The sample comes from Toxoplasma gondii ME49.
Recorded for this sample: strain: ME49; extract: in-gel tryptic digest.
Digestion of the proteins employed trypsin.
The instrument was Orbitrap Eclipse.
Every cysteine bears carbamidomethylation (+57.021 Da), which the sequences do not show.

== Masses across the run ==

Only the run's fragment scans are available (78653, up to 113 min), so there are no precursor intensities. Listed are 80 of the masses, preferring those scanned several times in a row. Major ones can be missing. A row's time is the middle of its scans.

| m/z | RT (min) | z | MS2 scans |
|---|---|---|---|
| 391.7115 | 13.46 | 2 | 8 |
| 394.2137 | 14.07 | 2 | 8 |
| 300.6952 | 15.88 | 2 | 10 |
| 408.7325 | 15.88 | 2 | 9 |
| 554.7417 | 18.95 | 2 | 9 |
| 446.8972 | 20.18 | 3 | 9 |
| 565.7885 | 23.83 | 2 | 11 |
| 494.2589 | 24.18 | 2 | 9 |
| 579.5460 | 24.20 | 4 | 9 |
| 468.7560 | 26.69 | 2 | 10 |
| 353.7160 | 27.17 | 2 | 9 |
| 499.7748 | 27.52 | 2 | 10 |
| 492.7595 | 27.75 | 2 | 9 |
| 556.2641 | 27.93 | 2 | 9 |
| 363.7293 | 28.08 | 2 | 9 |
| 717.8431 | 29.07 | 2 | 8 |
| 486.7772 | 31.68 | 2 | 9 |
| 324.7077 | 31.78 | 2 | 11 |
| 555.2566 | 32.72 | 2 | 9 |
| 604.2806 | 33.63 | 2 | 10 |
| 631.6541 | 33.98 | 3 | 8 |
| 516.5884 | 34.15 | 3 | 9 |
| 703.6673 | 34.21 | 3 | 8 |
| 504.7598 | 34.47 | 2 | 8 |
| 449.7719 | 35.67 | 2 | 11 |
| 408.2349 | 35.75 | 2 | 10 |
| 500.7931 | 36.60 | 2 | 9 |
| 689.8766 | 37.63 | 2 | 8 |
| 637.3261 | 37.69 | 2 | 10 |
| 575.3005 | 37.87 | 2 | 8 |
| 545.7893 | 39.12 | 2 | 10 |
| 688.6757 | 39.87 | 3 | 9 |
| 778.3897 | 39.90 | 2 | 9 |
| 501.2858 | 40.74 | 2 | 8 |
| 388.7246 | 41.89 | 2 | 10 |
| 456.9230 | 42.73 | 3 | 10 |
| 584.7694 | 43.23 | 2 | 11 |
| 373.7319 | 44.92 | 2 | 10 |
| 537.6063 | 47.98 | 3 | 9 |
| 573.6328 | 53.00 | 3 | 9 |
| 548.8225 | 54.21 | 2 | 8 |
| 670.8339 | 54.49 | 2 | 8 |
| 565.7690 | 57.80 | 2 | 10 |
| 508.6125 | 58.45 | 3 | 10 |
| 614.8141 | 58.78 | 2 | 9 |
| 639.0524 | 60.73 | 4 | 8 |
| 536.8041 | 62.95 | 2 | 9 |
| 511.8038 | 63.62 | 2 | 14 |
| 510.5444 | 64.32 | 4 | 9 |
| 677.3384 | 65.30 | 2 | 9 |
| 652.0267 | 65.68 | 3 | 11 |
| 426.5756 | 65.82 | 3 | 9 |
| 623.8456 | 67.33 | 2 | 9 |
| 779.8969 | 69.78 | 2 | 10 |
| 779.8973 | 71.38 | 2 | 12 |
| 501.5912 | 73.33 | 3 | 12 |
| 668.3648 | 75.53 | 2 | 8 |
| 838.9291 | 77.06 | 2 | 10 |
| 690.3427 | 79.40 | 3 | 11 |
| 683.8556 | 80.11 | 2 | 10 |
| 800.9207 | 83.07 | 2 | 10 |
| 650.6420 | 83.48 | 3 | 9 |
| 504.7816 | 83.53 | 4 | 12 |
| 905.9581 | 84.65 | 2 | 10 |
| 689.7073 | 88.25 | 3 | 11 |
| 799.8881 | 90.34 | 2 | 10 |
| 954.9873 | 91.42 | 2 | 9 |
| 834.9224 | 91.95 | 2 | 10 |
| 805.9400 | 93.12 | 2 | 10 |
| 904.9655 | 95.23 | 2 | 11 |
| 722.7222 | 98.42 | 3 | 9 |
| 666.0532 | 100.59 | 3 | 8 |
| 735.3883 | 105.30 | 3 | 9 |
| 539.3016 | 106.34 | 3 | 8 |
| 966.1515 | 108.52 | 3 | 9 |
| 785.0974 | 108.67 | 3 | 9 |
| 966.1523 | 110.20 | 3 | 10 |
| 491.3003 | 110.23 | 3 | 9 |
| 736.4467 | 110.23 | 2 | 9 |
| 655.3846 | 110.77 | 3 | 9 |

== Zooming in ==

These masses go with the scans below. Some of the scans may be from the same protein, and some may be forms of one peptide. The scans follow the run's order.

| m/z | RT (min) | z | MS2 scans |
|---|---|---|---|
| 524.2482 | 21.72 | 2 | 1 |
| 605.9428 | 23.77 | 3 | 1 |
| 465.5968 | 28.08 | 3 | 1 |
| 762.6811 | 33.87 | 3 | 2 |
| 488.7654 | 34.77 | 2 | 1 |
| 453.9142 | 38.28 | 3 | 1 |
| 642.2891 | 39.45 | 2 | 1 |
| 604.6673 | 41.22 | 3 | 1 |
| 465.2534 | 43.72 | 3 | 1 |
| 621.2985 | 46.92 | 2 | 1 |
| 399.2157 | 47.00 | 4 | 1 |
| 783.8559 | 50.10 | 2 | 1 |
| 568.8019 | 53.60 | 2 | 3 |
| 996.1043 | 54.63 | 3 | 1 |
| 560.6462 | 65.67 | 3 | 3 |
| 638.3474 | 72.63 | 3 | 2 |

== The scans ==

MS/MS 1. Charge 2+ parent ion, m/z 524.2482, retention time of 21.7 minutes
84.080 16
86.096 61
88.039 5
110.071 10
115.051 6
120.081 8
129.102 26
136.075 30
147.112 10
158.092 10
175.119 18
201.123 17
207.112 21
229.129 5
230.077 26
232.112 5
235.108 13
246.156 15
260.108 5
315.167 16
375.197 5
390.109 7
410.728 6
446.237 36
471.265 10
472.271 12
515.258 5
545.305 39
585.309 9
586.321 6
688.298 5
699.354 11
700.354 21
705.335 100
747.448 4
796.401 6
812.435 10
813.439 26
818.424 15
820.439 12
Peak labels:
* 175.119 = y1
* 246.156 = y2
* 375.197 = y3
* 446.237 = y4
* 545.305 = y5
* 705.335 = y6
* 818.424 = y7
* 115.051 = b2
* 230.077 = b3
* 158.092 = y1-NH3
* 229.129 = y2-NH3
* 232.112 = internal-CV-CO
* 260.108 = internal-CV
* 86.096 = Imm-L/I
* 88.039 = Imm-D
Peptide call: GGDICVAEAR
ID confidence: very high
Source protein: Proteophosphoglycan PPG1 (PPG1, A0A125YQC7)
Likely co-fragmented peptide: AYLNNPAQR, charge 2, m/z 523.77; its peaks: b2 235.108, y4 471.265, y5 585.309, y6 699.354, y7 812.435

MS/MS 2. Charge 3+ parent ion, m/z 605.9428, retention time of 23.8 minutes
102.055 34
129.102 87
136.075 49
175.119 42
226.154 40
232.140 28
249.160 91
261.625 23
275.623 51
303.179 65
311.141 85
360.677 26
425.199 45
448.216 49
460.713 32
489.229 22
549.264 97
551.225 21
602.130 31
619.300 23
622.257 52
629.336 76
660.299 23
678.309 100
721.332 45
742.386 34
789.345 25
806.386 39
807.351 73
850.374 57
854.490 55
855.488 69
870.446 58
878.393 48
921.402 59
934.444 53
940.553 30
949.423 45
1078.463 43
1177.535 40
Peak labels:
* 175.119 = y1
* 232.140 = y2
* 448.216 = y4
* 549.264 = y5
* 678.309 = y6
* 807.351 = y7
* 878.393 = y8
* 949.423 = y9
* 1078.463 = y10
* 1177.535 = y11
* 660.299 = y6-H2O
* 789.345 = y7-H2O
* 551.225 = b6-NH3
* 275.623 = b6-H2O++
* 622.257 = b7-NH3
* 311.141 = b7-H2O++
* 721.332 = b8-NH3
* 360.677 = b8-H2O++
* 850.374 = b9-NH3
* 425.199 = b9-H2O++
* 921.402 = b10-NH3
* 460.713 = b10-H2O++
* 102.055 = Imm-E
Peptide call: QSGASHAVEAAEETSEGR
ID confidence: very high
Source protein: Proteophosphoglycan PPG1 (PPG1, A0A125YQC7)

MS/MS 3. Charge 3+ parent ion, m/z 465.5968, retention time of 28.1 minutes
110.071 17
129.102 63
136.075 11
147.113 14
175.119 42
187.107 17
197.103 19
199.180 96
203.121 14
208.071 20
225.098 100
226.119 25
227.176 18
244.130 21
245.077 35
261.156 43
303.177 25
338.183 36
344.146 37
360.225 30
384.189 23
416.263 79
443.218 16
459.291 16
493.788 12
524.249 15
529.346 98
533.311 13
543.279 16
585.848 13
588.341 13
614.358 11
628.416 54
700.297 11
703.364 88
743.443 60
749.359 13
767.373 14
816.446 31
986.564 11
Peak labels:
* 175.119 = y1
* 303.177 = y2
* 416.263 = y3
* 529.346 = y4
* 628.416 = y5
* 743.443 = y6
* 986.564 = y8
* 493.788 = y8++
* 585.848 = y10++
* 225.098 = b2
* 338.183 = b3
* 524.249 = b5
* 767.373 = b7
* 384.189 = b7++
* 749.359 = b7-H2O
* 197.103 = a2
* 199.180 = internal-LL-CO
* 227.176 = internal-LL
* 244.130 = internal-DK
* 110.071 = Imm-H
Peptide call: SHLADKDVLLQR
ID confidence: very high
Source protein: Proteophosphoglycan PPG1 (PPG1, A0A125YQC7)

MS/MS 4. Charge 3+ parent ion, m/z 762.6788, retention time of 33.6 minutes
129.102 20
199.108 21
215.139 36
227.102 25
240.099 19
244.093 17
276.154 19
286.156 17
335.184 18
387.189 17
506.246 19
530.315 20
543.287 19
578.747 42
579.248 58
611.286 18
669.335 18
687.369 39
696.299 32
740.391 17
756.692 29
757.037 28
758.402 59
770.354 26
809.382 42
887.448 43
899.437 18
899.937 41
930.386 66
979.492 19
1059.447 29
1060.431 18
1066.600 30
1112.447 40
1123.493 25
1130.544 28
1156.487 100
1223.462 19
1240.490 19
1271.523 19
Peak labels:
* 276.154 = y2
* 506.246 = y4
* 770.354 = y6
* 930.386 = y7
* 1059.447 = y8
* 1156.487 = y9
* 578.747 = y9++
* 1271.523 = y10
* 687.369 = b7
* 758.402 = b8
* 887.448 = b9
* 1130.544 = b11
* 129.102 = y1-H2O
* 387.189 = y3-H2O
* 199.108 = b2-NH3
* 335.184 = b7-H2O++
* 740.391 = b8-H2O
* 227.102 = internal-PE
* 244.093 = internal-QD
* 579.248 = y9++ iso1
Peptide call: KSVEATAAEQDPECTYTEEK
ID confidence: high
Source protein: WD domain, G-beta repeat-containing protein (TGME49_315140, A0A125YYT5)

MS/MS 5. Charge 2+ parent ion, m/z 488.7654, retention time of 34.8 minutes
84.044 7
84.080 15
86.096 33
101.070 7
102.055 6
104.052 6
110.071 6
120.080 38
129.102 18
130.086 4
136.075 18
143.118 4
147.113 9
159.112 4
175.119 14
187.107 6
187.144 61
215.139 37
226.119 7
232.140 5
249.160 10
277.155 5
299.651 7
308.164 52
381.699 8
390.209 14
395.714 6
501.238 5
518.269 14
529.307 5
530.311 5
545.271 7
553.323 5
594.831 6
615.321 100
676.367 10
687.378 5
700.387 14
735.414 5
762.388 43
Peak labels:
* 175.119 = y1
* 232.140 = y2
* 390.209 = y4
* 518.269 = y5
* 615.321 = y6
* 308.164 = y6++
* 762.388 = y7
* 381.699 = y7++
* 215.139 = b2
* 501.238 = y5-NH3
* 299.651 = y6-NH3++
* 187.144 = a2
* 226.119 = internal-PQ
* 84.044 = Imm-Q-NH3
* 86.096 = Imm-L/I
* 101.070 = Imm-Q
* 120.080 = Imm-F
Peptide call: TLFPQASGR
ID confidence: very high
Source protein: Proteophosphoglycan PPG1 (PPG1, A0A125YQC7)

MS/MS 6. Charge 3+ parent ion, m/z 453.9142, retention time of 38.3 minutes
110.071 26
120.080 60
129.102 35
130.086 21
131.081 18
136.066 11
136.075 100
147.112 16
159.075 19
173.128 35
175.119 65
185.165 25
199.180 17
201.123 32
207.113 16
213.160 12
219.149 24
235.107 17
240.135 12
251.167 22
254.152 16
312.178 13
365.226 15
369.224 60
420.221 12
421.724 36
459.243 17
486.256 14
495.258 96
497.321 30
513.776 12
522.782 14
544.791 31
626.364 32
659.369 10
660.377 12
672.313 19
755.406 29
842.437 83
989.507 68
Peak labels:
* 175.119 = y1
* 369.224 = y3
* 497.321 = y4
* 626.364 = y5
* 755.406 = y6
* 842.437 = y7
* 421.724 = y7++
* 989.507 = y8
* 495.258 = y8++
* 159.075 = b2
* 544.791 = b10++
* 486.256 = y8-H2O++
* 254.152 = b3-H2O
* 131.081 = a2
* 173.128 = internal-SL-CO
* 185.165 = internal-LV-CO
* 201.123 = internal-SL
* 207.113 = internal-FS-CO
* 213.160 = internal-LV
* 235.107 = internal-FS
* 120.080 = Imm-F
Peptide call: ASLVFSEEKPPR
ID confidence: very high
Source protein: Proteophosphoglycan PPG1 (PPG1, A0A125YQC7)

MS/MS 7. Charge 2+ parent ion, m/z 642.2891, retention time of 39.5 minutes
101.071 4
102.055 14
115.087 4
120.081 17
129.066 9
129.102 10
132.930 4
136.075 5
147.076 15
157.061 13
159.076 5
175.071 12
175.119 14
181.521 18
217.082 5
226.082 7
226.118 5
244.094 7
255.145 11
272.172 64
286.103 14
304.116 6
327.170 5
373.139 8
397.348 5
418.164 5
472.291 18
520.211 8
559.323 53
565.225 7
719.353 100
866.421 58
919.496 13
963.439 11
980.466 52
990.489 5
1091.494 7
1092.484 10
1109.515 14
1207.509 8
Peak labels:
* 175.119 = y1
* 272.172 = y2
* 472.291 = y4
* 559.323 = y5
* 719.353 = y6
* 866.421 = y7
* 980.466 = y8
* 1109.515 = y9
* 175.071 = b2
* 304.116 = b3
* 418.164 = b4
* 565.225 = b5
* 255.145 = y2-NH3
* 963.439 = y8-NH3
* 1091.494 = y9-H2O
* 1092.484 = y9-NH3
* 157.061 = b2-H2O
* 286.103 = b3-H2O
* 147.076 = a2
* 217.082 = internal-SE
* 226.082 = internal-EN-H2O
* 244.094 = internal-EN
* 102.055 = Imm-E
* 120.081 = Imm-F
Peptide call: SSENFCSSIPR
ID confidence: very high
Source protein: Proteophosphoglycan PPG1 (PPG1, A0A125YQC7)

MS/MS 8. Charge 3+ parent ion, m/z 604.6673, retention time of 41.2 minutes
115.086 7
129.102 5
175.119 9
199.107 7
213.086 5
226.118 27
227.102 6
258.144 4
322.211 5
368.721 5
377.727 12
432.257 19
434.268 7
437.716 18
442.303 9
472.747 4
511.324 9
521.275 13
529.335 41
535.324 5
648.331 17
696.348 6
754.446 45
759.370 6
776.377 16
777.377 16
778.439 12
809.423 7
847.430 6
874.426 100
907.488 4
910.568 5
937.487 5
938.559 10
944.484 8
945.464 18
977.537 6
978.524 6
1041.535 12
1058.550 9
Peak labels:
* 175.119 = y1
* 432.257 = y4
* 648.331 = y6
* 777.377 = y7
* 874.426 = y8
* 437.716 = y8++
* 945.464 = y9
* 1058.550 = y10
* 442.303 = b4
* 529.335 = b5
* 754.446 = b7
* 377.727 = b7++
* 434.268 = b8++
* 938.559 = b9
* 759.370 = y7-H2O
* 511.324 = b5-H2O
* 368.721 = b7-H2O++
* 910.568 = a9
* 199.107 = internal-PE-CO
* 226.118 = internal-PQ
* 227.102 = internal-PE
* 258.144 = internal-TGV
Peptide call: K(+42.05)SLASPQLAPETDTGVR
ID confidence: low
Source protein: Proteophosphoglycan PPG1 (PPG1, A0A125YQC7), if the peptide is right

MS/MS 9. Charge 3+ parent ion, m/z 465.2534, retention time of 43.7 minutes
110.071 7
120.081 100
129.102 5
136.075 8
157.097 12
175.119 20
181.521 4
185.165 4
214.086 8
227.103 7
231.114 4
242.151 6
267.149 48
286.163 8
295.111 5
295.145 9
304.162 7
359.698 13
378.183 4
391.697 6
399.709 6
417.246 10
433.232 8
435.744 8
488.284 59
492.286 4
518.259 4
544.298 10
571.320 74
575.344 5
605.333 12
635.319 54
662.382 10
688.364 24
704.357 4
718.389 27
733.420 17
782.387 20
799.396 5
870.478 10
Peak labels:
* 175.119 = y1
* 662.382 = y6
* 733.420 = y7
* 870.478 = y8
* 435.744 = y8++
* 492.286 = y9++
* 605.333 = y11++
* 157.097 = a2
* 110.071 = Imm-H
Peptide call: SPPELHASSSLLR
ID confidence: very high
Source protein: Proteophosphoglycan PPG1 (PPG1, A0A125YQC7)
Likely co-fragmented peptide: FFM(+15.99)AIER, charge 2, m/z 465.23; its peaks: b2 295.145, y2 304.162, y3 417.246, y4 488.284, y5 635.319, y6 782.387

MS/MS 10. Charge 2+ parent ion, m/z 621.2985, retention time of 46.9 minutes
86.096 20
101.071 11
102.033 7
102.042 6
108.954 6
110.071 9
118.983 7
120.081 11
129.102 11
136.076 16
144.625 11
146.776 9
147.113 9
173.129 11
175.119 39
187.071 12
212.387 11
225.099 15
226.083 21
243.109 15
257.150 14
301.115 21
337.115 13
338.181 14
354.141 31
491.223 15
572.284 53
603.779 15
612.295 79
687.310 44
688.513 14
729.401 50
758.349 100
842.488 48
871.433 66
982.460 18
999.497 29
Peak labels:
* 175.119 = y1
* 338.181 = y2
* 572.284 = y4
* 687.310 = y5
* 758.349 = y6
* 871.433 = y7
* 999.497 = y8
* 243.109 = b2
* 982.460 = y8-NH3
* 225.099 = b2-H2O
* 226.083 = b2-NH3
* 354.141 = b3-NH3
* 101.071 = a1
* 612.295 = p-H2O++
* 187.071 = internal-AD
* 86.096 = Imm-L/I
* 120.081 = Imm-F
* 136.076 = Imm-Y
Peptide call: QNQLADSFYR
ID confidence: very high
Source protein: Proteophosphoglycan PPG1 (PPG1, A0A125YQC7)

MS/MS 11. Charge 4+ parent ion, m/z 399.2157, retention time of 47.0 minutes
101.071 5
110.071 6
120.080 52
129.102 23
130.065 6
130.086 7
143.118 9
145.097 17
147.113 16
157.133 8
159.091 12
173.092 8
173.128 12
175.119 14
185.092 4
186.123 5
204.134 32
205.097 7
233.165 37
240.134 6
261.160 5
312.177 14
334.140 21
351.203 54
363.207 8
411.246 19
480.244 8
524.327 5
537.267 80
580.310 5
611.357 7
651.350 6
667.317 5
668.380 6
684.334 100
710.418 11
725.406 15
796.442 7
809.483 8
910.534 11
Peak labels:
* 175.119 = y1
* 312.177 = y2
* 411.246 = y3
* 524.327 = y4
* 611.357 = y5
* 668.380 = y6
* 725.406 = y7
* 363.207 = y7++
* 796.442 = y8
* 651.350 = y6-NH3
* 240.134 = b2-H2O
* 667.317 = b6-H2O
* 110.071 = Imm-H
* 159.091 = Imm-W
Peptide call: EKPSWGLAGGSLVHR
ID confidence: high
Source protein: WD domain, G-beta repeat-containing protein (TGME49_315140, A0A125YYT5)
Likely co-fragmented peptide: IFGEFGK, charge 2, m/z 399.21; its peaks: y1 147.113, y2 204.134, b2 261.160, y3 351.203, y4 480.244, y5 537.267, y6 684.334

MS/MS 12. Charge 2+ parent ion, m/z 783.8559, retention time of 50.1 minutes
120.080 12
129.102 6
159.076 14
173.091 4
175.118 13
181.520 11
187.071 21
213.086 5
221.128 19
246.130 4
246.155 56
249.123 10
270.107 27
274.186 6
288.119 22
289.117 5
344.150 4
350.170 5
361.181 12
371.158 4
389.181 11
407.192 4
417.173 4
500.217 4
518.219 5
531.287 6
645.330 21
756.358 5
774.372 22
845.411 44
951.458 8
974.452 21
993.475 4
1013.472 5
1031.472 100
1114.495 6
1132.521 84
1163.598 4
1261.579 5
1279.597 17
Peak labels:
* 175.118 = y1
* 246.155 = y2
* 361.181 = y3
* 531.287 = y5
* 645.330 = y6
* 774.372 = y7
* 845.411 = y8
* 974.452 = y9
* 1031.472 = y10
* 1132.521 = y11
* 1279.597 = y12
* 187.071 = b2
* 288.119 = b3
* 756.358 = y7-H2O
* 1013.472 = y10-H2O
* 1261.579 = y12-H2O
* 270.107 = b3-H2O
* 417.173 = b4-H2O
* 518.219 = b5-H2O
* 159.076 = a2
* 221.128 = internal-TF-CO
* 249.123 = internal-TF
* 350.170 = internal-TFT
* 407.192 = internal-TFTG
* 120.080 = Imm-F
Peptide call: GETFTGEAENAVDAR
ID confidence: very high
Source protein: WD domain, G-beta repeat-containing protein (TGME49_315140, A0A125YYT5)

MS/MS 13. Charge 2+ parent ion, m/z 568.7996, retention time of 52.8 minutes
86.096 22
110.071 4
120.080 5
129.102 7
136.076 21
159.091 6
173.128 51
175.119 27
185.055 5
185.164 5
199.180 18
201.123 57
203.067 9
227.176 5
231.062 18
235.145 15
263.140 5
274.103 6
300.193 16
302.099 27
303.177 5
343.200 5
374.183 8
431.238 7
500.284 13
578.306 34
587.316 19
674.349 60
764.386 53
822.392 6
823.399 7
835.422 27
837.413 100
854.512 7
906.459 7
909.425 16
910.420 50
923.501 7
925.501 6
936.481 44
Peak labels:
* 175.119 = y1
* 500.284 = y4
* 587.316 = y5
* 674.349 = y6
* 837.413 = y7
* 936.481 = y8
* 201.123 = b2
* 300.193 = b3
* 173.128 = a2
* 235.145 = internal-VY-CO
* 263.140 = internal-VY
* 86.096 = Imm-L/I
* 136.076 = Imm-Y
Peptide call: SLVYSSPLDR
ID confidence: very high
Source protein: Proteophosphoglycan PPG1 (PPG1, A0A125YQC7)
Likely co-fragmented peptide: DDAAWFQQR, charge 2, m/z 568.76; its peaks: b2 231.062, b3 302.099, y2 303.177, y3 431.238, y4 578.306, y5 764.386, y6 835.422, y7 906.459

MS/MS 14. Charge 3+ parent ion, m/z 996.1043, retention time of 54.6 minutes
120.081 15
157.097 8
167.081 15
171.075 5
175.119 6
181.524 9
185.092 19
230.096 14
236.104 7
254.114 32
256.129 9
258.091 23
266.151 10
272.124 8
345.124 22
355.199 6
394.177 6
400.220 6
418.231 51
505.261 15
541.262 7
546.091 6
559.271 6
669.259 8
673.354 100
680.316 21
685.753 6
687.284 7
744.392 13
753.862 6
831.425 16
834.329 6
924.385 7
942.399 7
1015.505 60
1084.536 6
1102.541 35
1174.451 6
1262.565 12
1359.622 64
Peak labels:
* 418.231 = y4
* 505.261 = y5
* 673.354 = y7
* 744.392 = y8
* 831.425 = y9
* 1015.505 = y11
* 1102.541 = y12
* 1262.565 = y13
* 1359.622 = y14
* 680.316 = y14++
* 753.862 = y15++
* 559.271 = b6
* 400.220 = y4-H2O
* 1084.536 = y12-H2O
* 171.075 = b2-H2O
* 541.262 = b6-H2O
* 157.097 = internal-SP-CO
* 167.081 = internal-SP-H2O
* 185.092 = internal-SP
* 230.096 = internal-PC-CO
* 254.114 = internal-SPS-H2O
* 256.129 = internal-SAP
* 258.091 = internal-PC
* 272.124 = internal-SPS
* 345.124 = internal-CSP
* 355.199 = internal-PSVA
* 120.081 = Imm-F
Peptide call: STSPSVASSSASCSPSFPCSPSSAPASPSSK
ID confidence: high
Source protein: WD domain, G-beta repeat-containing protein (TGME49_315140, A0A125YYT5)

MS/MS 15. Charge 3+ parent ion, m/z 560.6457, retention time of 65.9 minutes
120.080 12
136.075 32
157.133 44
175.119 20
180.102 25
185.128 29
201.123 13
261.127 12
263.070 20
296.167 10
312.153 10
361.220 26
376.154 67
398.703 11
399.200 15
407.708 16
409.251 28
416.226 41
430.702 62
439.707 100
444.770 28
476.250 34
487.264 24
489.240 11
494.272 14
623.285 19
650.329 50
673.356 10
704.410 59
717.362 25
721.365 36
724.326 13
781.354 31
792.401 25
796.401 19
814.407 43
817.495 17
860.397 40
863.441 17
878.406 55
Peak labels:
* 175.119 = y1
* 416.226 = y4
* 487.264 = y5
* 650.329 = y6
* 721.365 = y7
* 792.401 = y8
* 863.441 = y9
* 494.272 = b5
* 296.167 = b6++
* 704.410 = b7
* 817.495 = b8
* 409.251 = b8++
* 444.770 = b9++
* 399.200 = y4-NH3
* 136.075 = Imm-Y
Peptide call: LHVGSPILAAAYAPGSR
ID confidence: very high
Source protein: WD domain, G-beta repeat-containing protein (TGME49_315140, A0A125YYT5)
Likely co-fragmented peptide: AILM(+15.99)DLEPGTM(+15.99)DSVR, charge 3, m/z 560.60; its peaks: b2 185.128, y3 361.220, y4 476.250, y5 623.285, b6 673.356, y7 781.354, y8 878.406

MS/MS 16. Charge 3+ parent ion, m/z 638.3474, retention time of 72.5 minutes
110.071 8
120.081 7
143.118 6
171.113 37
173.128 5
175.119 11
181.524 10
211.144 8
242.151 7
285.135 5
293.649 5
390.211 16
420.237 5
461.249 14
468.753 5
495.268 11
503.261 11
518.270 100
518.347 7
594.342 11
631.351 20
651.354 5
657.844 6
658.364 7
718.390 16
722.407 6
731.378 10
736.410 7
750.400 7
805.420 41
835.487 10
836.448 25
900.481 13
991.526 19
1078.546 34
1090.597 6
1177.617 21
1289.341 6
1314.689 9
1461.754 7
Peak labels:
* 175.119 = y1
* 390.211 = y4
* 461.249 = y5
* 518.270 = y6
* 631.351 = y7
* 718.390 = y8
* 805.420 = y9
* 991.526 = y11
* 1078.546 = y12
* 1177.617 = y13
* 1314.689 = y14
* 657.844 = y14++
* 1461.754 = y15
* 731.378 = y15++
* 836.448 = y17++
* 900.481 = y19++
* 171.113 = b2
* 242.151 = b3
* 736.410 = b7
* 835.487 = b8
* 1090.597 = b11-H2O
* 143.118 = a2
* 211.144 = internal-PI
* 285.135 = internal-FH
* 594.342 = internal-PIFHV
* 110.071 = Imm-H
* 120.081 = Imm-F
Peptide call: LGAPIFHVSSVSSLGASGAR
ID confidence: very high
Source protein: WD domain, G-beta repeat-containing protein (TGME49_315140, A0A125YYT5)

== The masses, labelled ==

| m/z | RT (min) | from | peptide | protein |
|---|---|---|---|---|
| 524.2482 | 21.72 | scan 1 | GGDICVAEAR | PPG1 |
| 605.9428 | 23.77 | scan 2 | QSGASHAVEAAEETSEGR | PPG1 |
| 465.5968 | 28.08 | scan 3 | SHLADKDVLLQR | PPG1 |
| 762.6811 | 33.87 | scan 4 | KSVEATAAEQDPECTYTEEK | WD domain, G-beta repeat-containing protein (A0A125YYT5) |
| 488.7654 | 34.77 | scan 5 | TLFPQASGR | PPG1 |
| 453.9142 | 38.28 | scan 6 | ASLVFSEEKPPR | PPG1 |
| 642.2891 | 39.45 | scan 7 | SSENFCSSIPR | PPG1 |
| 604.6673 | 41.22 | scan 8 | K(+42.05)SLASPQLAPETDTGVR (uncertain) | PPG1, if the peptide is right |
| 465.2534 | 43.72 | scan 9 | SPPELHASSSLLR | PPG1 |
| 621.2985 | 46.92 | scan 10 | QNQLADSFYR | PPG1 |
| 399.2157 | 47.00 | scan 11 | EKPSWGLAGGSLVHR | WD domain, G-beta repeat-containing protein (A0A125YYT5) |
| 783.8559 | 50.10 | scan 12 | GETFTGEAENAVDAR | WD domain, G-beta repeat-containing protein (A0A125YYT5) |
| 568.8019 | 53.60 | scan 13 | SLVYSSPLDR | PPG1 |
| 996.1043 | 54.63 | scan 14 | STSPSVASSSASCSPSFPCSPSSAPASPSSK | WD domain, G-beta repeat-containing protein (A0A125YYT5) |
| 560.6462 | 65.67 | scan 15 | LHVGSPILAAAYAPGSR | WD domain, G-beta repeat-containing protein (A0A125YYT5) |
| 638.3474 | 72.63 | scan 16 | LGAPIFHVSSVSSLGASGAR | WD domain, G-beta repeat-containing protein (A0A125YYT5) |

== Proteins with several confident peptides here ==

- Scans 1, 2, 3, 5, 6, 7, 9, 10 and 13: 9 peptides of Proteophosphoglycan PPG1 (PPG1, A0A125YQC7). These scans cover residues 254-263, 305-313, 491-502, 675-684, 781-792, 1227-1244 and 1428-1461 of its 1522 residues. Scan 8 may belong here too.
- Scans 4, 11, 12, 14, 15 and 16: 6 peptides of WD domain, G-beta repeat-containing protein (TGME49_315140, A0A125YYT5). These scans cover residues 7-26, 77-107, 130-144, 160-174, 247-263 and 520-539 of its 1462 residues.